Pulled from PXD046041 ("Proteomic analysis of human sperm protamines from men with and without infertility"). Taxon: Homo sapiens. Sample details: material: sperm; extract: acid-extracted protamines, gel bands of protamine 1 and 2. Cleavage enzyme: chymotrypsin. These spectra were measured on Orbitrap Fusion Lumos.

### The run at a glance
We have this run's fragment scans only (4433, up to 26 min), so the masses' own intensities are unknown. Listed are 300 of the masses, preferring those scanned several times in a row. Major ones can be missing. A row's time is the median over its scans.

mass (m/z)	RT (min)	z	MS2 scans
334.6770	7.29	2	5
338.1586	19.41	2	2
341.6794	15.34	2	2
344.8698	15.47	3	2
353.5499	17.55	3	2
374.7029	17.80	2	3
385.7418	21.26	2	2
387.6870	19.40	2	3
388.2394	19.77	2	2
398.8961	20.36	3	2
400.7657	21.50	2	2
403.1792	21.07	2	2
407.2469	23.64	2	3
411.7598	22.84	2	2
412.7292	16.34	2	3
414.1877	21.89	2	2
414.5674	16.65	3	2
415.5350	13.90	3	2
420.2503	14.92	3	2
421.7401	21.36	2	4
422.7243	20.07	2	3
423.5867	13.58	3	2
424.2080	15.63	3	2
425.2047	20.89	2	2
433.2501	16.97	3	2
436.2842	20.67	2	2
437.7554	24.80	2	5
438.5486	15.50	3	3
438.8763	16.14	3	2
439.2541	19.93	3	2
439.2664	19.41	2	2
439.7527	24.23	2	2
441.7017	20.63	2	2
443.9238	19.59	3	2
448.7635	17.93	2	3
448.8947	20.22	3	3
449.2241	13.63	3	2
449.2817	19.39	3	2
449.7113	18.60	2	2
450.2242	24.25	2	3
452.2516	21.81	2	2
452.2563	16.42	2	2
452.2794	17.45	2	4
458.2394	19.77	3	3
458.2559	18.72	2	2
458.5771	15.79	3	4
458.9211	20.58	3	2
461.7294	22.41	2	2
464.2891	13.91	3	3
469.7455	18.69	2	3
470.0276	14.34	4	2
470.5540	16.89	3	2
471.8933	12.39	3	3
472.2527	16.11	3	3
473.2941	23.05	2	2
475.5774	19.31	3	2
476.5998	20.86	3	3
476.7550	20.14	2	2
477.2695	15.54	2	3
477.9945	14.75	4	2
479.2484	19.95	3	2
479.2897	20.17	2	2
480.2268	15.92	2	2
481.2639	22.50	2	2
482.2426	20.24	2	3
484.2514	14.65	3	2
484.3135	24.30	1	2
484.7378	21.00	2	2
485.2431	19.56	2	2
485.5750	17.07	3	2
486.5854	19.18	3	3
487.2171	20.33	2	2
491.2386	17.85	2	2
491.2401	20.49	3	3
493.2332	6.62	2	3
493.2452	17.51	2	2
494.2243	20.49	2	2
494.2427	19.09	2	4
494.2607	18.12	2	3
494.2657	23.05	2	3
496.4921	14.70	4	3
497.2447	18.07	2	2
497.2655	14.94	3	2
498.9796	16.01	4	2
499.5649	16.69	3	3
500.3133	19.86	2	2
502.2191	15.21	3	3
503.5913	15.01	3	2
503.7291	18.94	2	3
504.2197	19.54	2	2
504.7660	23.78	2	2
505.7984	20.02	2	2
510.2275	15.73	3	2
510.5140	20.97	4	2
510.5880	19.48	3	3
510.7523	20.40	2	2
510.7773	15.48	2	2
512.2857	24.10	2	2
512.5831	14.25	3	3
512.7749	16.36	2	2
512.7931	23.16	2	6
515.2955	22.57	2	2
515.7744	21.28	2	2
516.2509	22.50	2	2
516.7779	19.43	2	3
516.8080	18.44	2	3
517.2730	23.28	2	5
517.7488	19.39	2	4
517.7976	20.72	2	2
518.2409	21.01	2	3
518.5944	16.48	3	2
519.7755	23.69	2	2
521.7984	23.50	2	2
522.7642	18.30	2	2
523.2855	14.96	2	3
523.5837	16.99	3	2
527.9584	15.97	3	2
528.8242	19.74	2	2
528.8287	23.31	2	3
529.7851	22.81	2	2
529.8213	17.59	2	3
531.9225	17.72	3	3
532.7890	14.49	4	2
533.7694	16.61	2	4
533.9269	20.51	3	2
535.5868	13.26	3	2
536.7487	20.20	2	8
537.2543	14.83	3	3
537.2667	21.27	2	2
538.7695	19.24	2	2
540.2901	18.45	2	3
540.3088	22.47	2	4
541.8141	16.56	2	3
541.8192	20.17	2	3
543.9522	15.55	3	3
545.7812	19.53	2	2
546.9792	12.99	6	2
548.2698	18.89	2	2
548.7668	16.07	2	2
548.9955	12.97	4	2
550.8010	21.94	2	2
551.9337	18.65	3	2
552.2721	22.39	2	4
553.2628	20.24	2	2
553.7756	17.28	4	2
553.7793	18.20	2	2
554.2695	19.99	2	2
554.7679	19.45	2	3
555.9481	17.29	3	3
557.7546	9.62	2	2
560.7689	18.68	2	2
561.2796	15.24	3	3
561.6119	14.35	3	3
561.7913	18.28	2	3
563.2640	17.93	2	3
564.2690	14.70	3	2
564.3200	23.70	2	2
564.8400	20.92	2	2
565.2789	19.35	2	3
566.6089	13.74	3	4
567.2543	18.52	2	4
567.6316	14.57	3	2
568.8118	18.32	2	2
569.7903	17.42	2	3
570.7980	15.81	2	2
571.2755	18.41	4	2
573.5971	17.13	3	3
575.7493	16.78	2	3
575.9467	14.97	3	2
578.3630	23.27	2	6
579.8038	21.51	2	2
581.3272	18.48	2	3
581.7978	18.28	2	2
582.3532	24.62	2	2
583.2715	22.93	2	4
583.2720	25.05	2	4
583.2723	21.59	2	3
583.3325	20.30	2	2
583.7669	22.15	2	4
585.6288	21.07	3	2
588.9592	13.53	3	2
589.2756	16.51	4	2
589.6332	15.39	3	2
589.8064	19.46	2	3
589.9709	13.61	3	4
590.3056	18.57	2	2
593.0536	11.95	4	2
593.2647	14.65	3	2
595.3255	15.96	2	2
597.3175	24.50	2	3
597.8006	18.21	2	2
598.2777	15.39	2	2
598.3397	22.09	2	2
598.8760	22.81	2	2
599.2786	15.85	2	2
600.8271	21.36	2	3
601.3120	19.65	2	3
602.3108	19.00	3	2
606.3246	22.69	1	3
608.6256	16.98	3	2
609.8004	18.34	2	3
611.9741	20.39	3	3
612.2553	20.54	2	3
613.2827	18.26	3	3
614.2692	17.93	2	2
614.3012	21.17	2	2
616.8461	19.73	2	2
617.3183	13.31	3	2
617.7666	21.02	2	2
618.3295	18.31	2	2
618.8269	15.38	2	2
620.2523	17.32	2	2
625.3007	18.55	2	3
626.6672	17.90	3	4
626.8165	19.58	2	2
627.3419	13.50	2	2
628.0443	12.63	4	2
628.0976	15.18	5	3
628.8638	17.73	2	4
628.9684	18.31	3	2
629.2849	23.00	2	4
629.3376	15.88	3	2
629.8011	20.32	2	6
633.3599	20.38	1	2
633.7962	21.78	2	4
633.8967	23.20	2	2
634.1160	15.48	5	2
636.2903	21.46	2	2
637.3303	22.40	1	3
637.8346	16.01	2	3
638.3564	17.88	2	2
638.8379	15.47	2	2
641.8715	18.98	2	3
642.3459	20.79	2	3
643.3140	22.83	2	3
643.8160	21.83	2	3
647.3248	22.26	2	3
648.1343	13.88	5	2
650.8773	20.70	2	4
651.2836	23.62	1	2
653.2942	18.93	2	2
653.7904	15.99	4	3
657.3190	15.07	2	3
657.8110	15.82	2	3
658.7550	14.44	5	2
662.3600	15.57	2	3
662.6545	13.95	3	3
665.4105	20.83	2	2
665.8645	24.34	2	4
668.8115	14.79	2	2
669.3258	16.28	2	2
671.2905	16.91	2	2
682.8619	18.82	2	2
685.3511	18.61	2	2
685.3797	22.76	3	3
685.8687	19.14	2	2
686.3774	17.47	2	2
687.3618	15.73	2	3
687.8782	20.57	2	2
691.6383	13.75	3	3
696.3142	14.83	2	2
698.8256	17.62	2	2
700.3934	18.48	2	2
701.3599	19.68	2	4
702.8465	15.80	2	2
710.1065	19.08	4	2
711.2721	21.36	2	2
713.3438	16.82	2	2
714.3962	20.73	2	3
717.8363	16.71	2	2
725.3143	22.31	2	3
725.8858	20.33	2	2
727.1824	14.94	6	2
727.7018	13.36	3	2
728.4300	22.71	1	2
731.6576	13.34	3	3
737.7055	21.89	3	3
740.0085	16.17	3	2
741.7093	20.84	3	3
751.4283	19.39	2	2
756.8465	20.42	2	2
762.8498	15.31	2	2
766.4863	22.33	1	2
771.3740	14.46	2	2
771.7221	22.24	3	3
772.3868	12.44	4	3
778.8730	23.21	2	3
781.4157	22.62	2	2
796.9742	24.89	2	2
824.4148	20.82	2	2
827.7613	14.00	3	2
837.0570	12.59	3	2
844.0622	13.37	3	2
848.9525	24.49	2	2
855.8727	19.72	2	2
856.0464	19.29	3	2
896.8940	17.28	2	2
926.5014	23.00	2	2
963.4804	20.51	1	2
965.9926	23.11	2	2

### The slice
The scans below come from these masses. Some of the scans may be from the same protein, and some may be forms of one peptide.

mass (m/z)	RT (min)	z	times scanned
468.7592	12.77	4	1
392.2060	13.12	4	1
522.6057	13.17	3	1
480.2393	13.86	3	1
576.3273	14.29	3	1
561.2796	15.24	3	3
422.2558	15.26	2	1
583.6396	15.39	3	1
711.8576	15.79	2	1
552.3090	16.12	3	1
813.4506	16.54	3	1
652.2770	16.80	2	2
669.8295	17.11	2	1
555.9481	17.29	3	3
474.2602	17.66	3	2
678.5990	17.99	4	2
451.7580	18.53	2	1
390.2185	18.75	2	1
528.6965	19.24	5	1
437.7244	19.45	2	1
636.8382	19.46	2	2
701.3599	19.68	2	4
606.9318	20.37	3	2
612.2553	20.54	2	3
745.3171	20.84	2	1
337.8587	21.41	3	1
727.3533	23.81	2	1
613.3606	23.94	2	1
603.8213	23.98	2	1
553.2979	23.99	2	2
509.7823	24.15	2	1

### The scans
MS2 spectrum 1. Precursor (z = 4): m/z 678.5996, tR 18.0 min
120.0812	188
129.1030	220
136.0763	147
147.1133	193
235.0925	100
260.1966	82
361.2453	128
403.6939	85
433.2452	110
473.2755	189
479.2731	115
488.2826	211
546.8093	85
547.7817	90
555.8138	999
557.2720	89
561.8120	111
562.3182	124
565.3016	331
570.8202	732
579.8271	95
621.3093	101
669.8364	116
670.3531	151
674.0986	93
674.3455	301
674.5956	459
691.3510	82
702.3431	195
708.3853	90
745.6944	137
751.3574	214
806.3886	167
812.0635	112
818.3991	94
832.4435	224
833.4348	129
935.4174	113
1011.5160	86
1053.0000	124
Peak annotations:
- y1, 147.1133
- y2, 260.1966
- y3, 361.2453
- y14++, 832.4435
- y17+++, 674.3455
- b4, 562.3182
- b5, 691.3510
- b6, 806.3886
- b6++, 403.6939
- b7, 935.4174
- b15+++, 621.3093
- b17++, 1053.0000
- b17+++, 702.3431
- b18+++, 751.3574
- y1-H2O, 129.1030
- y7-NH3, 833.4348
- parent-H2O++++, 674.0986
- Imm-F, 120.0812
- Imm-Y, 136.0763
Ranked matches: {"RNKYEDEINKRTNAENEFVTIK": "99%"}
Protein: Keratin, type II cytoskeletal 1 (KRT1, P04264) (or a close relative), a common contaminant

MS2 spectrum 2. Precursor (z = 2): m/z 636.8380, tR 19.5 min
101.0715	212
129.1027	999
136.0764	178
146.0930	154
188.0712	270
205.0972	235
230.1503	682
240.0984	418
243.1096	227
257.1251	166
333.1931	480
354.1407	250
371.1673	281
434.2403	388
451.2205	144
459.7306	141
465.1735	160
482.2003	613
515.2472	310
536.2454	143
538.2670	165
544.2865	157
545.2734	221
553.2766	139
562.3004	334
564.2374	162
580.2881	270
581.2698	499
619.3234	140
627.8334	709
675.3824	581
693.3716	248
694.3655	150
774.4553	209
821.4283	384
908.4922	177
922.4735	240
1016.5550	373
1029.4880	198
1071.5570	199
Peak annotations:
- y1, 205.0972
- y2, 333.1931
- y3, 434.2403
- y4, 562.3004
- y5, 675.3824
- y6, 774.4553
- y8, 1016.5550
- b2, 257.1251
- b3, 371.1673
- y4-H2O, 544.2865
- y4-NH3, 545.2734
- b2-NH3, 240.0984
- b3-NH3, 354.1407
- b4-NH3, 482.2003
- b5-H2O, 580.2881
- b5-NH3, 581.2698
- b6-H2O, 693.3716
- b7-H2O, 821.4283
- b8-H2O, 922.4735
- a1, 101.0715
- parent-H2O++, 627.8334
- internal TK, 230.1503
- internal QN, 243.1096
Ranked matches: {"QQNQVLQTKW": "99%"}
Protein: Keratin, type II cytoskeletal 1 (KRT1, P04264) (or a close relative), a common contaminant

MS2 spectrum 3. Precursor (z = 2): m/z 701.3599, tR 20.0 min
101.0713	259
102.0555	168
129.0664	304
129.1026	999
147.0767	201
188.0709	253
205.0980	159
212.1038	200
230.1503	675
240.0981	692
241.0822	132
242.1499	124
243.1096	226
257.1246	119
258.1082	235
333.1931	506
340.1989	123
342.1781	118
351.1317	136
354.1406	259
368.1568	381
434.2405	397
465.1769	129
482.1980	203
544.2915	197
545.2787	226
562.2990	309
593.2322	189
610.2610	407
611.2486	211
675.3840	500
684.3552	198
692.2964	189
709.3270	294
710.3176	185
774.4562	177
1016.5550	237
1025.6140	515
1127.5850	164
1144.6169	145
Compared with scan 2, this peptide measures about 129.04 Da heavier. Shared peaks include that scan's y1, y2, y3, y4, y5, y6 and y8.
Peak annotations:
- y1, 205.0980
- y2, 333.1931
- y3, 434.2405
- y4, 562.2990
- y5, 675.3840
- y6, 774.4562
- y8, 1016.5550
- y9, 1144.6169
- b2, 258.1082
- y4-H2O, 544.2915
- y4-NH3, 545.2787
- y9-NH3, 1127.5850
- b2-H2O, 240.0981
- b2-NH3, 241.0822
- b3-H2O, 368.1568
- b4-H2O, 482.1980
- b5-H2O, 610.2610
- b5-NH3, 611.2486
- b6-H2O, 709.3270
- b6-NH3, 710.3176
- a1, 102.0555
- internal TK, 230.1503
- internal LQ, 242.1499
- internal QN, 243.1096
- internal QQ, 257.1246
- internal NQV, 342.1781
- Imm-Q, 101.0713
Ranked matches: {"EQQNQVLQTKW": "99%"}
Protein: Keratin, type II cytoskeletal 1 (KRT1, P04264) (or a close relative), a common contaminant

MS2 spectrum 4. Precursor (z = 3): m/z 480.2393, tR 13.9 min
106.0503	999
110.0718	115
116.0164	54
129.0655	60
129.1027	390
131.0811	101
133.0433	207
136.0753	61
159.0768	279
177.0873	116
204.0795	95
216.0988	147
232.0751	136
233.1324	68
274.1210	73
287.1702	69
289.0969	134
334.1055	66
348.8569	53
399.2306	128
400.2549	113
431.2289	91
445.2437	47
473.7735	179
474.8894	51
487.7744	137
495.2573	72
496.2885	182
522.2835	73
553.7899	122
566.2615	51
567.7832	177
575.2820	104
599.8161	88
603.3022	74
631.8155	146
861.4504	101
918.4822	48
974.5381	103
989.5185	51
Peak annotations:
- y1, 106.0503
- y2, 177.0873
- b2, 159.0768
- b3, 287.1702
- b4, 400.2549
- b8, 861.4504
- b8++, 431.2289
- b9, 974.5381
- b9++, 487.7744
- b10++, 567.7832
- b11++, 603.3022
- b12++, 631.8155
- y3-H2O, 216.0988
- a2, 131.0811
- internal AG, 129.0655
- internal C[Carbamidomethyl]A-CO, 204.0795
- internal C[Carbamidomethyl]A, 232.0751
- internal IC[Carbamidomethyl], 274.1210
- internal C[Carbamidomethyl]AG, 289.0969
- internal DAM[Oxidation], 334.1055
- Imm-C(cam), 133.0433
Ranked matches: {"GTKIKDAM[Oxidation]IC[Carbamidomethyl]AGAS": "99%"}
Protein: Chymotrypsinogen A (P00766, Bos taurus), a common contaminant

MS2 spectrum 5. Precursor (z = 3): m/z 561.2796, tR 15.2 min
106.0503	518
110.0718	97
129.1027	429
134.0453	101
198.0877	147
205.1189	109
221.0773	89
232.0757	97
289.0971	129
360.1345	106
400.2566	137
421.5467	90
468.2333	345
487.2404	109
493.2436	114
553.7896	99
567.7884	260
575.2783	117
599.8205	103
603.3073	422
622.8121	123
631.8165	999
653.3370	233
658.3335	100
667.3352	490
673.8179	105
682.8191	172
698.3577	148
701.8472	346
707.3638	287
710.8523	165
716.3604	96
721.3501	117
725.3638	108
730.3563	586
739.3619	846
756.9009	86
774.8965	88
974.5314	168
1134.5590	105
Relative to scan 4, this peptide measures about 243.12 Da heavier. Recurring here: scan 4's b4, b9, b10++, b11++, b12++ and y1.
Peak annotations:
- y1, 106.0503
- y2, 205.1189
- b4, 400.2566
- b9, 974.5314
- b10, 1134.5590
- b10++, 567.7884
- b11++, 603.3073
- b12++, 631.8165
- b13++, 667.3352
- b14++, 710.8523
- b15++, 739.3619
- b12-H2O++, 622.8121
- b13-H2O++, 658.3335
- b14-H2O++, 701.8472
- b15-H2O++, 730.3563
- internal C[Carbamidomethyl]A, 232.0757
- internal C[Carbamidomethyl]AG, 289.0971
- internal C[Carbamidomethyl]AGA, 360.1345
Ranked matches: {"GTKIKDAM[Oxidation]IC[Carbamidomethyl]AGASGVS": "99%"}
Protein: Chymotrypsinogen A (P00766, Bos taurus), a common contaminant

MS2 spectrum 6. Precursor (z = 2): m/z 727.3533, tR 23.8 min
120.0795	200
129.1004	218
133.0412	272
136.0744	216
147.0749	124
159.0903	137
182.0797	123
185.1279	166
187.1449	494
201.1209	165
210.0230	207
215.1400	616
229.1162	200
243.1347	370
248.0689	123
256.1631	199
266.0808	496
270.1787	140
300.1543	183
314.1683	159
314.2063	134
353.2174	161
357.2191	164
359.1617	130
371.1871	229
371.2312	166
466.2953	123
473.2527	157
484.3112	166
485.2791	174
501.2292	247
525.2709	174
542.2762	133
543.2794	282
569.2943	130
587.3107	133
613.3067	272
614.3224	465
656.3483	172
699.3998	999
Peak annotations:
- y2, 266.0808
- b2, 215.1400
- b3, 314.2063
- b4, 371.2312
- b5, 484.3112
- y2-H2O, 248.0689
- b4-H2O, 353.2174
- b5-H2O, 466.2953
- a2, 187.1449
- Imm-W, 159.0903
Ranked matches: {"TLVGIVSWGSSTC[Carbamidomethyl]S": "90%"}
Protein: Chymotrypsinogen A (P00766, Bos taurus), a common contaminant

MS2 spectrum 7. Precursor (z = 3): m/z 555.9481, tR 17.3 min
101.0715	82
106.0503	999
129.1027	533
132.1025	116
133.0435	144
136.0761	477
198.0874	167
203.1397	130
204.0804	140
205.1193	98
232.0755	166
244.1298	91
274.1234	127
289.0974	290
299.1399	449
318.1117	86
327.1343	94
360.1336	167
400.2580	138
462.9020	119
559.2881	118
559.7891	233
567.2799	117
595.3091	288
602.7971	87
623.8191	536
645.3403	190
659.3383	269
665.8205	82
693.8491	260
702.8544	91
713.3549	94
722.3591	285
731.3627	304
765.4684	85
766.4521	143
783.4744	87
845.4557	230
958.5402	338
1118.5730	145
Against scan 5, the neutral mass is about 15.99 Da lighter. Shared peaks include that scan's b4, y1 and y2. Moved by the same mass, divided by the ion's charge: that scan's b9 to 958.5402, b10 to 1118.5730, b10++ to 559.7891, b11++ to 595.3091, b12++ to 623.8191.
Peak annotations:
- y1, 106.0503
- y2, 205.1193
- b4, 400.2580
- b8, 845.4557
- b9, 958.5402
- b10, 1118.5730
- b10++, 559.7891
- b11++, 595.3091
- b12++, 623.8191
- b13++, 659.3383
- b14++, 702.8544
- b15++, 731.3627
- y3-H2O, 244.1298
- b14-H2O++, 693.8491
- b15-H2O++, 722.3591
- internal C[Carbamidomethyl]A-CO, 204.0804
- internal C[Carbamidomethyl]A, 232.0755
- internal IC[Carbamidomethyl], 274.1234
- internal C[Carbamidomethyl]AG, 289.0974
- internal DAM, 318.1117
- internal C[Carbamidomethyl]AGA, 360.1336
- Imm-C(cam), 133.0435
Ranked matches: {"GTKIKDAMIC[Carbamidomethyl]AGASGVS": "99%"}
Protein: Chymotrypsinogen A (P00766, Bos taurus), a common contaminant

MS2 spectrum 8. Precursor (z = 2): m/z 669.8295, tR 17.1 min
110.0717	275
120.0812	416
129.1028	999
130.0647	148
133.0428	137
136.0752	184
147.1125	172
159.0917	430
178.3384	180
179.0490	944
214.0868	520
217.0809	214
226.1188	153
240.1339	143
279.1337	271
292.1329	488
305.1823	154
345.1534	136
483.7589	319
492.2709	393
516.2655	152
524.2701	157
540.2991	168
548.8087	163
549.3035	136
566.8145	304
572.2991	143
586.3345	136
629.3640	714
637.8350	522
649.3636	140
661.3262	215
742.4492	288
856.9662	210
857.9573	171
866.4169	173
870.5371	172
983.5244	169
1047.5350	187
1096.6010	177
Peak annotations:
- y1, 179.0490
- y2, 292.1329
- y7, 866.4169
- b3, 345.1534
- b5, 586.3345
- b9, 1047.5350
- b9++, 524.2701
- b10-NH3++, 572.2991
- parent-CH4SO++, 637.8350
- parent-NH3++, 661.3262
- Imm-C(cam), 133.0428
- Imm-W, 159.0917
Ranked matches: {"WGTKIKDAM[Oxidation]IC[Carbamidomethyl]": "99%"}
Protein: Chymotrypsinogen A (P00766, Bos taurus), a common contaminant

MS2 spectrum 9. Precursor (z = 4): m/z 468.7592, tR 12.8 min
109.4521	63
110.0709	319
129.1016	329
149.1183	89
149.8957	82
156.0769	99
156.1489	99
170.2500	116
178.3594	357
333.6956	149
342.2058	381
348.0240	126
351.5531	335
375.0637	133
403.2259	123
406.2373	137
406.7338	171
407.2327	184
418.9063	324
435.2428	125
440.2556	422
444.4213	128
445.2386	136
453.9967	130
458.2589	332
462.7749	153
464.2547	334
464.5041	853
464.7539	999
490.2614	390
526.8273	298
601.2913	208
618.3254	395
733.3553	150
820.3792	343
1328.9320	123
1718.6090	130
Peak annotations:
- y3, 403.2259
- y4, 490.2614
- y5, 618.3254
- y6, 733.3553
- y7, 820.3792
- b5++, 342.2058
- b6++, 406.2373
- b7++, 462.7749
- b8++, 526.8273
- b8+++, 351.5531
- b10+++, 418.9063
- y5-NH3, 601.2913
- b5-NH3++, 333.6956
- parent-H2O++++, 464.2547
- parent-NH3++++, 464.5041
- parent-NH3++++ 13C, 464.7539
Ranked matches: {"RRRVDQLKSDQSRLD": "99%"}
Protein: Keratin, type II cytoskeletal 1 (KRT1, P04264) (or a close relative), a common contaminant

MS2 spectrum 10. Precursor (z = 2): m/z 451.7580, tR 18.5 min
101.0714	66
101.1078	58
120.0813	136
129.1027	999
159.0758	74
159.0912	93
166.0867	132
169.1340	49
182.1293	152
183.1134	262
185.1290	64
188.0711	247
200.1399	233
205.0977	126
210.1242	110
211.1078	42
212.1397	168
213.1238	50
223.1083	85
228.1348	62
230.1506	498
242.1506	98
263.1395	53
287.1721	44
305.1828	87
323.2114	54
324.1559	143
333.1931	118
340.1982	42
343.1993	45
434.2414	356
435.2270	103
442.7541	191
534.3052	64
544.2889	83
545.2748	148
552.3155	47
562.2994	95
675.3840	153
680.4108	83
Against scan 2, this peptide measures about 370.16 Da lighter. Shared peaks include scan 2's y1, y2, y3, y4 and y5.
Peak annotations:
- y1, 205.0977
- y2, 333.1931
- y3, 434.2414
- y4, 562.2994
- y5, 675.3840
- b2, 228.1348
- y4-H2O, 544.2889
- y4-NH3, 545.2748
- b2-H2O, 210.1242
- b2-NH3, 211.1078
- b3-H2O, 323.2114
- b5-H2O, 552.3155
- b6-H2O, 680.4108
- a1, 101.0714
- a2, 200.1399
- parent-H2O++, 442.7541
- internal LQT, 343.1993
- Imm-K, 101.1078
- Imm-W, 159.0912
Ranked matches: {"QVLQTKW": "99%"}
Protein: Keratin, type II cytoskeletal 1 (KRT1, P04264) (or a close relative), a common contaminant

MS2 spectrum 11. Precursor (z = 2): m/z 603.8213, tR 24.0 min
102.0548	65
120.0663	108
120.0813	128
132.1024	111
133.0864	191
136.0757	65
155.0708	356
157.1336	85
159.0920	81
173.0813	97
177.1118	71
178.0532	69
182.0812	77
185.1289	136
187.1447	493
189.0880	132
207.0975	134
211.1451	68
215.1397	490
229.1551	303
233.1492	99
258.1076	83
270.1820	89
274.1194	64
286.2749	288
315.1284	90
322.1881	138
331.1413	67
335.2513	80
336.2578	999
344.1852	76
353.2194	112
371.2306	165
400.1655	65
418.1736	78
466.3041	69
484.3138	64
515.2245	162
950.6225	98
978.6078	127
Relative to scan 6, the neutral mass is about 247.06 Da lighter. The peaks in common include that scan's b2, b4 and b5.
Peak annotations:
- y1, 120.0663
- y2, 207.0975
- b2, 215.1397
- b4, 371.2306
- b5, 484.3138
- y1-H2O, 102.0548
- y2-H2O, 189.0880
- b4-H2O, 353.2194
- b5-H2O, 466.3041
- a2, 187.1447
- internal LVG, 270.1820
- internal SWG, 331.1413
- internal SWGS, 418.1736
- Imm-W, 159.0920
Ranked matches: {"TLVGIVSWGSST": "90%"}
Protein: Chymotrypsinogen A (P00766, Bos taurus), a common contaminant

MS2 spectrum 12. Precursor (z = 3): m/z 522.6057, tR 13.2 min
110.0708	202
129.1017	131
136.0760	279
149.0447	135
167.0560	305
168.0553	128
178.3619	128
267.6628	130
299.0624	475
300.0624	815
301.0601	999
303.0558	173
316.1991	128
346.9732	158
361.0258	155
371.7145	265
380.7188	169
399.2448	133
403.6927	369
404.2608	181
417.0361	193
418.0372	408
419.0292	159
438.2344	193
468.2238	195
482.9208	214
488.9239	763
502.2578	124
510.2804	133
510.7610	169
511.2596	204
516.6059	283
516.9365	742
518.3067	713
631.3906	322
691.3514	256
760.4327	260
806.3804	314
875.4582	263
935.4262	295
Against scan 1, the neutral mass is about 1145.57 Da lighter. The peaks in common include that scan's b5, b6, b6++ and b7.
Peak annotations:
- y3, 404.2608
- y4, 518.3067
- y5, 631.3906
- y5++, 316.1991
- y6, 760.4327
- y6++, 380.7188
- y7, 875.4582
- y7++, 438.2344
- b3, 399.2448
- b5, 691.3514
- b6, 806.3804
- b6++, 403.6927
- b7, 935.4262
- b7++, 468.2238
- y6-H2O++, 371.7145
- parent-H2O+++, 516.6059
- parent-NH3+++, 516.9365
- Imm-Y, 136.0760
Ranked matches: {"RNKYEDEINKRT": "99%"}
Protein: Keratin, type II cytoskeletal 1 (KRT1, P04264) (or a close relative), a common contaminant

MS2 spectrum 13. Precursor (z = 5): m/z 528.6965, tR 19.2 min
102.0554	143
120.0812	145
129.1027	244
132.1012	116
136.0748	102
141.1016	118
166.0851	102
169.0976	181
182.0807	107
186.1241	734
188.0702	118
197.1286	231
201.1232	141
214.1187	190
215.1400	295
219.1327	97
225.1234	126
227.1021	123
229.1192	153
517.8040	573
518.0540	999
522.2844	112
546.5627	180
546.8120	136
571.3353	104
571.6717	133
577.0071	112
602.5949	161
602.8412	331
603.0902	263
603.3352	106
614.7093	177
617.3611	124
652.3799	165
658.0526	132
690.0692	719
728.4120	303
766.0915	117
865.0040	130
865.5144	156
Peak annotations:
- y1, 132.1012
- y2, 219.1327
- y14++, 865.0040
- y14+++, 577.0071
- y15+++, 614.7093
- y17+++, 690.0692
- y18+++, 728.4120
- y19+++, 766.0915
- b2, 214.1187
- y2-H2O, 201.1232
- y5-NH3, 571.3353
- a2, 186.1241
- Imm-E, 102.0554
Ranked matches: {"NVEIDPEIQKVKSREREQIKSL as its M+1 isotope": "90%"}
Protein: Keratin, type II cytoskeletal 1 (KRT1, P04264) (or a close relative), a common contaminant

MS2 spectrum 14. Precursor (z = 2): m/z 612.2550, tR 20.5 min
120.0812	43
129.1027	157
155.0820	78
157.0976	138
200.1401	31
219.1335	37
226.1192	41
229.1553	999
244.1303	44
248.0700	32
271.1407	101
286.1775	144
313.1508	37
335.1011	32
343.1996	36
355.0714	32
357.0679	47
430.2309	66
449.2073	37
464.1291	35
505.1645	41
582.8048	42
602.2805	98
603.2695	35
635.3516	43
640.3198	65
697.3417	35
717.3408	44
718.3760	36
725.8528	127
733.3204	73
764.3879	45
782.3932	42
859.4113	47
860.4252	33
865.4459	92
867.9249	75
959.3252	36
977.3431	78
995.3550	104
Peak annotations:
- y2, 229.1553
- y3, 286.1775
- y4, 343.1996
- y5, 430.2309
- y7, 602.2805
- y8, 733.3204
- b2, 157.0976
- b3, 244.1303
- b11, 995.3550
- b3-H2O, 226.1192
- b4-H2O, 313.1508
- b11-H2O, 977.3431
- a2, 129.1027
- internal GP, 155.0820
- internal SC[Carbamidomethyl], 248.0700
- internal SSC[Carbamidomethyl], 335.1011
- internal C[Carbamidomethyl]MGD, 464.1291
Ranked matches: {"GVSSC[Carbamidomethyl]MGDSGGPL": "99%"}
Protein: Chymotrypsinogen A (P00766, Bos taurus) (or a close relative), a common contaminant

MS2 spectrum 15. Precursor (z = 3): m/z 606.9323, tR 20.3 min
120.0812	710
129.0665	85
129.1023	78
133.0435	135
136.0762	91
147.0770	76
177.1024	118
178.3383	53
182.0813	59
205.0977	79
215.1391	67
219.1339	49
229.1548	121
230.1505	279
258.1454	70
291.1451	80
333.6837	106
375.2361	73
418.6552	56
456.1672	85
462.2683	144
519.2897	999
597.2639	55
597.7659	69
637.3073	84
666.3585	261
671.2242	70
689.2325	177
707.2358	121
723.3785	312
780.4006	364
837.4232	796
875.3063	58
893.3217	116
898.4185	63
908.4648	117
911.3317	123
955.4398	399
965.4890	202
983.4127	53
Peak annotations:
- y2, 219.1339
- y3, 375.2361
- y4, 462.2683
- y5, 519.2897
- y6, 666.3585
- y6++, 333.6837
- y7, 723.3785
- y8, 780.4006
- y9, 837.4232
- y10, 908.4648
- y11, 965.4890
- b9, 707.2358
- b11, 911.3317
- b9-H2O, 689.2325
- b11-H2O, 893.3217
- a2, 147.0770
- internal GA, 129.0665
- internal FG-CO, 177.1024
- internal FG, 205.0977
- Imm-F, 120.0812
- Imm-C(cam), 133.0435
Ranked matches: {"SSC[Carbamidomethyl]GGGGGSFGAGGGFGSRSL": "99%"}
Protein: Keratin, type II cytoskeletal 1 (KRT1, P04264) (or a close relative), a common contaminant

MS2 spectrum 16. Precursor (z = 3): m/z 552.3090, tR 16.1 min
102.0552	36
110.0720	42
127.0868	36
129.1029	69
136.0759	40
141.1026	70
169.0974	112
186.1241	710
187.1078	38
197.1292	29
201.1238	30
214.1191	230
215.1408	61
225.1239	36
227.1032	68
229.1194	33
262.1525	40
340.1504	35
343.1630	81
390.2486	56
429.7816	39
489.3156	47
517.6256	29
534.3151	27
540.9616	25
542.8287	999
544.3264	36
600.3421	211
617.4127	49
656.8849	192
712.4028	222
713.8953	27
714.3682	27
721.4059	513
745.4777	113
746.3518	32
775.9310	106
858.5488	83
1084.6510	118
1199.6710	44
Peak annotations:
- y2, 262.1525
- y3, 390.2486
- y4, 489.3156
- y5, 617.4127
- y6, 745.4777
- y7, 858.5488
- y7++, 429.7816
- y9, 1084.6510
- y9++, 542.8287
- y10, 1199.6710
- y10++, 600.3421
- y11++, 656.8849
- y12++, 721.4059
- b2, 214.1191
- b3, 343.1630
- y9-NH3++, 534.3151
- y12-H2O++, 712.4028
- a2, 186.1241
- internal VE-CO, 201.1238
- internal PE, 227.1032
- internal VE, 229.1194
- Imm-E, 102.0552
Ranked matches: {"NVEIDPEIQKVKSR": "99%"}
Protein: Keratin, type II cytoskeletal 1 (KRT1, P04264) (or a close relative), a common contaminant

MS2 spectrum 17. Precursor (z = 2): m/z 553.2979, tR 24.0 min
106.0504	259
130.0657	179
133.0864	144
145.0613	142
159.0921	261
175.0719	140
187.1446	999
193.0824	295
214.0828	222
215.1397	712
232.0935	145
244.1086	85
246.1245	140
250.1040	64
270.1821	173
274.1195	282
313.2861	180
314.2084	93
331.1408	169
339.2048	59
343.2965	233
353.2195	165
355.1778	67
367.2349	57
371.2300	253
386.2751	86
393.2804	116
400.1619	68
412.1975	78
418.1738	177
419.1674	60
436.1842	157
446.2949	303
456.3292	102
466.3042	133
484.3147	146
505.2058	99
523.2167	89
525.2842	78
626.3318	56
Against scan 11, this peptide measures about 101.05 Da lighter. Shared peaks include scan 11's b2, b4 and b5. Moved by the same mass: that scan's y2 to 106.0504 (y1 here).
Peak annotations:
- y1, 106.0504
- y2, 193.0824
- y3, 250.1040
- y4, 436.1842
- y5, 523.2167
- b2, 215.1397
- b3, 314.2084
- b4, 371.2300
- b5, 484.3147
- y2-H2O, 175.0719
- y3-H2O, 232.0935
- y4-H2O, 418.1738
- y5-H2O, 505.2058
- b4-H2O, 353.2195
- b5-H2O, 466.3042
- a2, 187.1446
- internal GS, 145.0613
- internal WG, 244.1086
- internal SW-CO, 246.1245
- internal LVG, 270.1821
- internal SW, 274.1195
- internal SWG, 331.1408
- Imm-W, 159.0921
Ranked matches: {"TLVGIVSWGSS": "99%"}
Protein: Chymotrypsinogen A (P00766, Bos taurus), a common contaminant

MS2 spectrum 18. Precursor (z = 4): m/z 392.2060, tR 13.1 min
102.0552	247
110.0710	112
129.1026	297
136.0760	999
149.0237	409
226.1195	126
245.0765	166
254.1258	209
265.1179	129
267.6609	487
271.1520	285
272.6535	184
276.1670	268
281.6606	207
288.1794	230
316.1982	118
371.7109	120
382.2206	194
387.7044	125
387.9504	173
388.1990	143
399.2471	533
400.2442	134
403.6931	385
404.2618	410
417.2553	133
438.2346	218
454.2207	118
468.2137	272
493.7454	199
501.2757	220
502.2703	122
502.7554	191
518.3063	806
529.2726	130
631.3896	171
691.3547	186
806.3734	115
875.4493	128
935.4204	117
The same neutral mass as scan 12, at another charge and at about the same time. The peaks in common include that scan's b7, b7++, y3, y4, y5, y5++, y7 and y7++.
Peak annotations:
- y2, 276.1670
- y3, 404.2618
- y4, 518.3063
- y5, 631.3896
- y5++, 316.1982
- y7, 875.4493
- y7++, 438.2346
- y8++, 502.7554
- b2, 271.1520
- b3, 399.2471
- b4++, 281.6606
- b5, 691.3547
- b6, 806.3734
- b6++, 403.6931
- b7, 935.4204
- b7++, 468.2137
- y1-H2O, 102.0552
- y4-NH3, 501.2757
- y6-H2O++, 371.7109
- y8-H2O++, 493.7454
- b2-NH3, 254.1258
- b3-NH3, 382.2206
- b4-H2O++, 272.6535
- parent-H2O++++, 387.7044
- parent-NH3++++, 387.9504
- internal ED, 245.0765
- Imm-Y, 136.0760
- parent-NH3++++ 13C, 388.1990
Ranked matches: {"RNKYEDEINKRT": "99%"}
Protein: Keratin, type II cytoskeletal 1 (KRT1, P04264) (or a close relative), a common contaminant

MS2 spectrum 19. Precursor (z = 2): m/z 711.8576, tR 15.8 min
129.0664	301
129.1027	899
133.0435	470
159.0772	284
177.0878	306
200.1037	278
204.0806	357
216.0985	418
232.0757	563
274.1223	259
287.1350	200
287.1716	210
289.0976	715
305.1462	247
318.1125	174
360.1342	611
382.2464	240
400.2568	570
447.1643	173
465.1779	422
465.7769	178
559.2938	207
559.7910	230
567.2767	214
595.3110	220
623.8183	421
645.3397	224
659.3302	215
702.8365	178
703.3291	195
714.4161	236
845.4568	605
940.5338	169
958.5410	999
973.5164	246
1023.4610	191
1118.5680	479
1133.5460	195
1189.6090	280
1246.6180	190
Compared with scan 4, this peptide measures about 16.00 Da lighter. Shared peaks include scan 4's b2, b3, b4 and y2. Shifted by that mass, divided by the ion's charge: that scan's b8 to 845.4568, b9 to 958.5410, b10++ to 559.7910, b11++ to 595.3110, b12++ to 623.8183.
Peak annotations:
- y2, 177.0878
- y4, 305.1462
- y5, 465.1779
- y10, 1023.4610
- b2, 159.0772
- b3, 287.1716
- b4, 400.2568
- b7, 714.4161
- b8, 845.4568
- b9, 958.5410
- b10, 1118.5680
- b10++, 559.7910
- b11, 1189.6090
- b11++, 595.3110
- b12++, 623.8183
- y3-H2O, 216.0985
- y4-H2O, 287.1350
- y5-H2O, 447.1643
- b4-H2O, 382.2464
- b9-H2O, 940.5338
- internal AG, 129.0664
- internal AGA, 200.1037
- internal C[Carbamidomethyl]A-CO, 204.0806
- internal C[Carbamidomethyl]A, 232.0757
- internal IC[Carbamidomethyl], 274.1223
- internal C[Carbamidomethyl]AG, 289.0976
- internal DAM, 318.1125
- internal C[Carbamidomethyl]AGA, 360.1342
- Imm-C(cam), 133.0435
Ranked matches: {"GTKIKDAMIC[Carbamidomethyl]AGAS": "99%"}
Protein: Chymotrypsinogen A (P00766, Bos taurus), a common contaminant

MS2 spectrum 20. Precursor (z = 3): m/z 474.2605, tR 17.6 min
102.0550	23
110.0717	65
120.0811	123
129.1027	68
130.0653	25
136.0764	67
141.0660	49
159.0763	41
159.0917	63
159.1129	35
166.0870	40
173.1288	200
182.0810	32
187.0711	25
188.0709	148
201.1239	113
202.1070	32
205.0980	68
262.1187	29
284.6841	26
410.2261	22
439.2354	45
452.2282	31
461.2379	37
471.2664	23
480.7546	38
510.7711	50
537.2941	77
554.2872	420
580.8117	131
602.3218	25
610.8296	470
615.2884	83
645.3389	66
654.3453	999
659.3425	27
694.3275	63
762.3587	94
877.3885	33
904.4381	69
Peak annotations:
- y1, 166.0870
- y8, 694.3275
- y10++, 461.2379
- y11++, 510.7711
- y12++, 554.2872
- y13++, 610.8296
- y14++, 654.3453
- b2, 201.1239
- y2-H2O, 205.0980
- y10-NH3, 904.4381
- y10-H2O++, 452.2282
- y13-NH3++, 602.3218
- y14-H2O++, 645.3389
- a2, 173.1288
- Imm-F, 120.0811
Ranked matches: {"ISISVARGGGRGSGF": "99%"}
Protein: Keratin, type II cytoskeletal 1 (KRT1, P04264) (or a close relative), a common contaminant

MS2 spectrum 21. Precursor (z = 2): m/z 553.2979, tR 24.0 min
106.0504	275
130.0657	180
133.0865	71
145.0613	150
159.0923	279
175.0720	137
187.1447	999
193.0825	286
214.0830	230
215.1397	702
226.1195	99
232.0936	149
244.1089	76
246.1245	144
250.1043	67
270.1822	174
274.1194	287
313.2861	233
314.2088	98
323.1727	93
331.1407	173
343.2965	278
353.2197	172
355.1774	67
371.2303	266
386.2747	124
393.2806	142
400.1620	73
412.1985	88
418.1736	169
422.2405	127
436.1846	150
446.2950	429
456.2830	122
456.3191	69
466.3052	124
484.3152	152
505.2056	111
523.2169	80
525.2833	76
The same precursor as scan 17 and at about the same time. Shared peaks include scan 17's b3, b4, b5, y1, y2, y3, y4 and y5.
Peak annotations:
- y1, 106.0504
- y2, 193.0825
- y3, 250.1043
- y4, 436.1846
- y5, 523.2169
- b2, 215.1397
- b3, 314.2088
- b4, 371.2303
- b5, 484.3152
- y2-H2O, 175.0720
- y3-H2O, 232.0936
- y4-H2O, 418.1736
- y5-H2O, 505.2056
- b4-H2O, 353.2197
- b5-H2O, 466.3052
- a2, 187.1447
- a5, 456.3191
- internal GS, 145.0613
- internal WG, 244.1089
- internal SW-CO, 246.1245
- internal LVG, 270.1822
- internal SW, 274.1194
- internal SWG, 331.1407
- Imm-W, 159.0923
Ranked matches: {"TLVGIVSWGSS": "99%"}
Protein: Chymotrypsinogen A (P00766, Bos taurus), a common contaminant

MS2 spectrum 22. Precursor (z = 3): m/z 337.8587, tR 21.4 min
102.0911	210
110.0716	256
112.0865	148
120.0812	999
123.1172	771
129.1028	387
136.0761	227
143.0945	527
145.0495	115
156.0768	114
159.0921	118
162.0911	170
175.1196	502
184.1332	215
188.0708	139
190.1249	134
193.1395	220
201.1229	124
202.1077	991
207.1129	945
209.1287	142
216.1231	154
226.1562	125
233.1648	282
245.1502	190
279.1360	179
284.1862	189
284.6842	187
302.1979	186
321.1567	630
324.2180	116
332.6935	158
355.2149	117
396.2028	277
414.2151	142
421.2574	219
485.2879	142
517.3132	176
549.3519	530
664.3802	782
Peak annotations:
- y3, 421.2574
- y4, 549.3519
- y5, 664.3802
- y5++, 332.6935
- a2, 207.1129
- Imm-R-NH3, 112.0865
- Imm-F, 120.0812
Ranked matches: {"SFIDKVRF": "70%"}
Protein: Keratin, type II cytoskeletal 1 (KRT1, P04264) (or a close relative), a common contaminant, if the peptide is right

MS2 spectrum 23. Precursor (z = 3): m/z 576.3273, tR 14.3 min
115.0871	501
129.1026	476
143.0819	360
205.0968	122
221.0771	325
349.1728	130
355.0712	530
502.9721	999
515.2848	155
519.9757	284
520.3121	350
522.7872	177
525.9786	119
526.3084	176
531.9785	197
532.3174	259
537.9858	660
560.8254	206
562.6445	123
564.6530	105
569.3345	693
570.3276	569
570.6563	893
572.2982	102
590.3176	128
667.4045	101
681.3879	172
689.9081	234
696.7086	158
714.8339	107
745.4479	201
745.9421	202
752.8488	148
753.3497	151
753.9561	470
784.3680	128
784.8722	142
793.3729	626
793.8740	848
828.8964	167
Peak annotations:
- y2, 221.0771
- y3, 349.1728
- y5, 590.3176
- b9++, 569.3345
- b11++, 689.9081
- b12++, 753.9561
- b9-NH3++, 560.8254
- b11-NH3++, 681.3879
- b12-NH3++, 745.4479
- parent-H2O+++, 570.3276
- parent-NH3+++, 570.6563
Ranked matches: {"INNLRRRVDQLKSD": "60%"}
Protein: Keratin, type II cytoskeletal 1 (KRT1, P04264) (or a close relative), a common contaminant, if the peptide is right

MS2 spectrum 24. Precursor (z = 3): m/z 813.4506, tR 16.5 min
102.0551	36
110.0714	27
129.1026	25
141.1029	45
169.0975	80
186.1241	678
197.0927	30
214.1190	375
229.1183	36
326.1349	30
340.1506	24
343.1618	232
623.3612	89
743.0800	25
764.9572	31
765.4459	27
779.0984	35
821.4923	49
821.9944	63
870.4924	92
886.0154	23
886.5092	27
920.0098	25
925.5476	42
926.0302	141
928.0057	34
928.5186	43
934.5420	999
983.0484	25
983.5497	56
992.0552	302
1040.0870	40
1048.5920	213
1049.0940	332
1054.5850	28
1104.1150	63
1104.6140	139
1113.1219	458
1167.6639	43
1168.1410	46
Against scan 16, the neutral mass is about 783.42 Da heavier. Shared peaks include scan 16's b2 and b3. Moved by the same mass, divided by the ion's charge: that scan's y7++ to 821.4923 (y13++ here), y9++ to 934.5420 (y15++ here), y10++ to 992.0552 (y16++ here), y11++ to 1048.5920 (y17++ here), y12++ to 1113.1219 (y18++ here).
Peak annotations:
- y12++, 764.9572
- y13++, 821.4923
- y14++, 886.0154
- y15++, 934.5420
- y16++, 992.0552
- y17++, 1048.5920
- y18++, 1113.1219
- b2, 214.1190
- b3, 343.1618
- y1-H2O, 129.1026
- y15-NH3++, 926.0302
- y16-H2O++, 983.0484
- y16-NH3++, 983.5497
- y17-NH3++, 1040.0870
- y18-H2O++, 1104.1150
- y18-NH3++, 1104.6140
- b2-NH3, 197.0927
- b3-NH3, 326.1349
- a2, 186.1241
- internal VE, 229.1183
- Imm-E, 102.0551
- y13++ 13C, 821.9944
- y14++ 13C, 886.5092
- y17++ 13C, 1049.0940
Ranked matches: {"NVEIDPEIQKVKSREREQIK": "90%"}
Protein: Keratin, type II cytoskeletal 1 (KRT1, P04264) (or a close relative), a common contaminant

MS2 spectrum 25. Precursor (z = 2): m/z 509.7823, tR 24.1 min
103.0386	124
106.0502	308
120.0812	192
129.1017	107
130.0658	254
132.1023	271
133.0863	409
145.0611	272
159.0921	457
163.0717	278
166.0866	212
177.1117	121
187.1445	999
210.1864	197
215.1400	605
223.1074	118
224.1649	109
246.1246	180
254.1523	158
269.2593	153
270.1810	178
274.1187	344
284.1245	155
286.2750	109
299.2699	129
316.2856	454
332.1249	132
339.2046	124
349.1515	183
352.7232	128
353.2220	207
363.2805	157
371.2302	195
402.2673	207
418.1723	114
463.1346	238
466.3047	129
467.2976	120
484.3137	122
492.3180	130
Compared with scan 17, this peptide measures about 87.03 Da lighter. Shared peaks include scan 17's b2, b4, b5 and y1. Moved by the same mass: scan 17's y3 to 163.0717 (y2 here), y4 to 349.1515 (y3 here).
Peak annotations:
- y1, 106.0502
- y2, 163.0717
- y3, 349.1515
- b2, 215.1400
- b4, 371.2302
- b5, 484.3137
- y2-H2O, 145.0611
- y4-H2O, 418.1723
- b4-H2O, 353.2220
- b5-H2O, 466.3047
- a2, 187.1445
- internal SW-CO, 246.1246
- internal LVG, 270.1810
- internal SW, 274.1187
- Imm-W, 159.0921
Ranked matches: {"TLVGIVSWGS": "99%"}
Protein: Chymotrypsinogen A (P00766, Bos taurus) (or a close relative), a common contaminant

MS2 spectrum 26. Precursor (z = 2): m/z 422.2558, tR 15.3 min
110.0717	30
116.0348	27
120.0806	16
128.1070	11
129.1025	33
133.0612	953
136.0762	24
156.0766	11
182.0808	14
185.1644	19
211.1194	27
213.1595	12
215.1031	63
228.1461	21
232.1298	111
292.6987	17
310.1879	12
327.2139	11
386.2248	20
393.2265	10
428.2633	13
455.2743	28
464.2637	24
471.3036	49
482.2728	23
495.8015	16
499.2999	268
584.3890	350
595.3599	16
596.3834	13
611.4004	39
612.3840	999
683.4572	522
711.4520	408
Peak annotations:
- y1, 133.0612
- y2, 232.1298
- b2, 228.1461
- b3, 327.2139
- b4, 428.2633
- b5, 499.2999
- b6, 612.3840
- b7, 711.4520
- y1-NH3, 116.0348
- y2-NH3, 215.1031
- b2-NH3, 211.1194
- b3-NH3, 310.1879
- b5-NH3, 482.2728
- b6-NH3, 595.3599
- a5, 471.3036
- a6, 584.3890
- a7, 683.4572
- internal LV-CO, 185.1644
- internal LV, 213.1595
Ranked matches: {"ARVTALVN": "99%"}
Protein: Chymotrypsinogen A (P00766, Bos taurus), a common contaminant

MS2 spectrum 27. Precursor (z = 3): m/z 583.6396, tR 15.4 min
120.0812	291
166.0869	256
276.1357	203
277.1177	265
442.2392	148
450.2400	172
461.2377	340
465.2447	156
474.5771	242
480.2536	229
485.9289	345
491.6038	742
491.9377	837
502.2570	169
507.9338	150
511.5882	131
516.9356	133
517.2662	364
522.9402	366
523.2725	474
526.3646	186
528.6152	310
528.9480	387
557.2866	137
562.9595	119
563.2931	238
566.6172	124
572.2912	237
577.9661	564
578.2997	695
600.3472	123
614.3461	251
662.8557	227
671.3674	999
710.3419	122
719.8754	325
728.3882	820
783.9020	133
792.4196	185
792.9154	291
Peak annotations:
- y1, 166.0869
- b7++, 450.2400
- b10++, 614.3461
- b11++, 671.3674
- b12++, 728.3882
- b13++, 792.4196
- y2-H2O, 276.1357
- y2-NH3, 277.1177
- b11-NH3++, 662.8557
- b12-NH3++, 719.8754
- b13-NH3++, 783.9020
- parent-NH3+++, 577.9661
- Imm-F, 120.0812
- parent-NH3+++ 13C, 578.2997
- b13++ 13C, 792.9154
Ranked matches: {"SREREQIKSLNNQF": "90%"}
Protein: Keratin, type II cytoskeletal 1 (KRT1, P04264) (or a close relative), a common contaminant

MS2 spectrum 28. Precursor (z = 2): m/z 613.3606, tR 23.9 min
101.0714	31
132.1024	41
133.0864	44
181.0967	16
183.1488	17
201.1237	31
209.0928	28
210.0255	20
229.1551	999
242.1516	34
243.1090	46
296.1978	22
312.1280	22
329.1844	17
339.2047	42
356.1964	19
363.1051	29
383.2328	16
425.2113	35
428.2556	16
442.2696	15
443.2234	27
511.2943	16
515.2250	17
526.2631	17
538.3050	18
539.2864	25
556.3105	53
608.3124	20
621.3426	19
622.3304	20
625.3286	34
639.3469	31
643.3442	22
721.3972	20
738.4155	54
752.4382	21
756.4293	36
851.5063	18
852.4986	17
Peak annotations:
- y1, 132.1024
- y2, 229.1551
- b2, 201.1237
- b4, 428.2556
- b5, 556.3105
- b6, 643.3442
- b7, 756.4293
- y3-H2O, 339.2047
- b3-H2O, 296.1978
- b5-H2O, 538.3050
- b5-NH3, 539.2864
- b6-H2O, 625.3286
- b7-H2O, 738.4155
- b8-H2O, 851.5063
- internal LQ, 242.1516
- internal NQ, 243.1090
- internal TIN, 329.1844
- internal INQ, 356.1964
- internal QSLL, 442.2696
- internal INQS, 443.2234
- Imm-Q, 101.0714
Ranked matches: {"VTINQSLLQPL": "99%"}
Protein: Keratin, type II cytoskeletal 1 (KRT1, P04264) (or a close relative), a common contaminant

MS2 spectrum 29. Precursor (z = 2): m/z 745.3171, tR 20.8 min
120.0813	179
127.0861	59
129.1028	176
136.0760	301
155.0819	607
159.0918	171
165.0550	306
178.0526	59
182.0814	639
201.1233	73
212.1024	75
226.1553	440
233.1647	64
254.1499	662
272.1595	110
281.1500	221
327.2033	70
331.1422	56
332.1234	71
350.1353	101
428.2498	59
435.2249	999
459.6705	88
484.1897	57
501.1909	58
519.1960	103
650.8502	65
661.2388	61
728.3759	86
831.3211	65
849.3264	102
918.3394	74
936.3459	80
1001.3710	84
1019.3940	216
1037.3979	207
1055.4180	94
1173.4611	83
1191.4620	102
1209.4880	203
Peak annotations:
- y1, 182.0814
- y2, 281.1500
- y4, 435.2249
- b3, 331.1422
- b10, 1055.4180
- b12, 1209.4880
- b6-H2O, 661.2388
- b8-H2O, 849.3264
- b9-H2O, 936.3459
- b10-H2O, 1037.3979
- internal PG-CO, 127.0861
- internal PG, 155.0819
- internal PGV, 254.1499
- Imm-Y, 136.0760
- Imm-W, 159.0918
Ranked matches: {"WGSSTC[Carbamidomethyl]STSTPGVY": "90%"}
Protein: Chymotrypsinogen A (P00766, Bos taurus), a common contaminant

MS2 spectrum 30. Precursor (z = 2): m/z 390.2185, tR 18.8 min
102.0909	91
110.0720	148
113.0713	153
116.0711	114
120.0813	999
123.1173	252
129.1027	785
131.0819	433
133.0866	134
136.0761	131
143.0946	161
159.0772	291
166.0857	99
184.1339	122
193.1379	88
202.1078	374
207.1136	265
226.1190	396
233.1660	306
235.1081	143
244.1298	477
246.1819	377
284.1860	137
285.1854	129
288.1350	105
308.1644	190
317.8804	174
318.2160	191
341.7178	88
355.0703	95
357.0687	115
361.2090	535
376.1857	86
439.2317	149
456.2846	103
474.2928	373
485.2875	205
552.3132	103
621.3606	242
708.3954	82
Peak annotations:
- y2, 246.1819
- y3, 361.2090
- y4, 474.2928
- y5, 621.3606
- y6, 708.3954
- b2, 159.0772
- y4-H2O, 456.2846
- b3-H2O, 288.1350
- a2, 131.0819
- internal FID, 376.1857
- Imm-F, 120.0813
Ranked matches: {"ASFIDKV": "99%"}
Protein: Keratin, type II cytoskeletal 1 (KRT1, P04264) (or a close relative), a common contaminant

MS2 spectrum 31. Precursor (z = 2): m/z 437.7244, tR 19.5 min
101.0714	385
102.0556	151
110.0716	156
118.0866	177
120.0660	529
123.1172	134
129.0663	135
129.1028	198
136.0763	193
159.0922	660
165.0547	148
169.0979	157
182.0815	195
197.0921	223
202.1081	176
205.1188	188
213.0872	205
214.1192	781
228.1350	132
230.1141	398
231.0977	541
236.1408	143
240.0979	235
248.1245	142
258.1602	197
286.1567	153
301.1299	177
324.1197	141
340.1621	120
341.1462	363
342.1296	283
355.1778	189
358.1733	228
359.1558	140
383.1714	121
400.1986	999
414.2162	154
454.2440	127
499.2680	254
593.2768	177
Peak annotations:
- y1, 120.0660
- y2, 248.1245
- b2, 214.1192
- b3, 400.1986
- b4, 499.2680
- y1-H2O, 102.0556
- y2-H2O, 230.1141
- y2-NH3, 231.0977
- y3-H2O, 358.1733
- y3-NH3, 359.1558
- b2-NH3, 197.0921
- b3-NH3, 383.1714
- internal VQ, 228.1350
- internal WV-CO, 258.1602
- internal WV, 286.1567
- internal NW, 301.1299
- internal WVQ, 414.2162
- Imm-Q, 101.0714
- Imm-W, 159.0922
Ranked matches: {"VNWVQQT": "99%"}
Protein: Chymotrypsinogen A (P00766, Bos taurus), a common contaminant

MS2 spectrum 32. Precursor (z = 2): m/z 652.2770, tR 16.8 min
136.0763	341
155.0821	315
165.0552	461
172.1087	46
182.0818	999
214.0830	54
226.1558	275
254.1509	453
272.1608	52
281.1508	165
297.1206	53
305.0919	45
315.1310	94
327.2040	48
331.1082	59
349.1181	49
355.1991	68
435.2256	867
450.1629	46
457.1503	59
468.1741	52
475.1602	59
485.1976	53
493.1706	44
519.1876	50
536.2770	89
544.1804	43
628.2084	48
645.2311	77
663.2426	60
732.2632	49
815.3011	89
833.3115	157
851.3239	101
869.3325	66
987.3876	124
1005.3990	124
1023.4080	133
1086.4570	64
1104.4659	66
Relative to scan 29, this peptide measures about 186.08 Da lighter. Recurring here: scan 29's y1, y2 and y4. Shifted by that mass: that scan's b10 to 869.3325 (b9 here), b12 to 1023.4080 (b11 here).
Peak annotations:
- y1, 182.0818
- y2, 281.1508
- y4, 435.2256
- y5, 536.2770
- b5, 493.1706
- b9, 869.3325
- b11, 1023.4080
- b3-H2O, 214.0830
- b4-H2O, 315.1310
- b5-H2O, 475.1602
- b7-H2O, 663.2426
- b9-H2O, 851.3239
- b11-H2O, 1005.3990
- b12-H2O, 1104.4659
- internal PG, 155.0821
- internal PGV, 254.1509
- internal STC[Carbamidomethyl]-H2O, 331.1082
- internal STC[Carbamidomethyl], 349.1181
- internal TPGV, 355.1991
- Imm-Y, 136.0763
Ranked matches: {"GSSTC[Carbamidomethyl]STSTPGVY": "90%"}
Protein: Chymotrypsinogen A (P00766, Bos taurus), a common contaminant

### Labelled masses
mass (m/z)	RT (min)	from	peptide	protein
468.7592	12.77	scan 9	RRRVDQLKSDQSRLD	KRT1 (or a close relative), a contaminant
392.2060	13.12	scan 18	RNKYEDEINKRT	KRT1 (or a close relative), a contaminant
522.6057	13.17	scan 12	RNKYEDEINKRT	KRT1 (or a close relative), a contaminant
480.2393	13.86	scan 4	GTKIKDAM[Oxidation]IC[Carbamidomethyl]AGAS	Chymotrypsinogen A (P00766) of Bos taurus, a contaminant
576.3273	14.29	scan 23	INNLRRRVDQLKSD (uncertain)	KRT1 (or a close relative), a contaminant, if the peptide is right
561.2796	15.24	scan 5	GTKIKDAM[Oxidation]IC[Carbamidomethyl]AGASGVS	Chymotrypsinogen A (P00766) of Bos taurus, a contaminant
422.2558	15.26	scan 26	ARVTALVN	Chymotrypsinogen A (P00766) of Bos taurus, a contaminant
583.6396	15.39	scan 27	SREREQIKSLNNQF	KRT1 (or a close relative), a contaminant
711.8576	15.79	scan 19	GTKIKDAMIC[Carbamidomethyl]AGAS	Chymotrypsinogen A (P00766) of Bos taurus, a contaminant
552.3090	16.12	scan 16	NVEIDPEIQKVKSR	KRT1 (or a close relative), a contaminant
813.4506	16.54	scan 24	NVEIDPEIQKVKSREREQIK	KRT1 (or a close relative), a contaminant
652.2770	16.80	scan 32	GSSTC[Carbamidomethyl]STSTPGVY	Chymotrypsinogen A (P00766) of Bos taurus, a contaminant
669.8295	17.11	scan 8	WGTKIKDAM[Oxidation]IC[Carbamidomethyl]	Chymotrypsinogen A (P00766) of Bos taurus, a contaminant
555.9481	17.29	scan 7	GTKIKDAMIC[Carbamidomethyl]AGASGVS	Chymotrypsinogen A (P00766) of Bos taurus, a contaminant
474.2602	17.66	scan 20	ISISVARGGGRGSGF	KRT1 (or a close relative), a contaminant
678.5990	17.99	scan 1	RNKYEDEINKRTNAENEFVTIK	KRT1 (or a close relative), a contaminant
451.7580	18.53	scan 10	QVLQTKW	KRT1 (or a close relative), a contaminant
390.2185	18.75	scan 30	ASFIDKV	KRT1 (or a close relative), a contaminant
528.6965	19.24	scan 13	NVEIDPEIQKVKSREREQIKSL as its M+1 isotope	KRT1 (or a close relative), a contaminant
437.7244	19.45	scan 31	VNWVQQT	Chymotrypsinogen A (P00766) of Bos taurus, a contaminant
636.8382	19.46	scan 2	QQNQVLQTKW	KRT1 (or a close relative), a contaminant
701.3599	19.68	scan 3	EQQNQVLQTKW	KRT1 (or a close relative), a contaminant
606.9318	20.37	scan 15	SSC[Carbamidomethyl]GGGGGSFGAGGGFGSRSL	KRT1 (or a close relative), a contaminant
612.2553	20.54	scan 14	GVSSC[Carbamidomethyl]MGDSGGPL	Chymotrypsinogen A (P00766) of Bos taurus (or a close relative), a contaminant
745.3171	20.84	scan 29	WGSSTC[Carbamidomethyl]STSTPGVY	Chymotrypsinogen A (P00766) of Bos taurus, a contaminant
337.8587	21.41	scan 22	SFIDKVRF (uncertain)	KRT1 (or a close relative), a contaminant, if the peptide is right
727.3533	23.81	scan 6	TLVGIVSWGSSTC[Carbamidomethyl]S	Chymotrypsinogen A (P00766) of Bos taurus, a contaminant
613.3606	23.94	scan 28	VTINQSLLQPL	KRT1 (or a close relative), a contaminant
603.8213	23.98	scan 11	TLVGIVSWGSST	Chymotrypsinogen A (P00766) of Bos taurus, a contaminant
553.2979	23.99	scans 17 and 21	TLVGIVSWGSS	Chymotrypsinogen A (P00766) of Bos taurus, a contaminant
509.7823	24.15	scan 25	TLVGIVSWGS	Chymotrypsinogen A (P00766) of Bos taurus (or a close relative), a contaminant

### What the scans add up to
- Scans 1, 2, 3, 9, 10, 12, 13, 15, 16, 18, 20, 24, 27, 28 and 30: 14 peptides of Keratin, type II cytoskeletal 1 (KRT1, P04264), a common contaminant. These scans cover residues 47-67, 76-90, 155-198, 202-212, 239-253 and 267-288 of its 644 residues. 5 of the peptides could also come from a close relative. Scans 22 and 23 may belong here too.
- Scans 4, 5, 6, 7, 8, 11, 14, 17, 19, 21, 25, 26, 29, 31 and 32: 12 peptides of Chymotrypsinogen A (P00766, Bos taurus), a common contaminant. These scans cover residues 172-199 and 208-241 of its 245 residues. 2 of the peptides could also come from a close relative.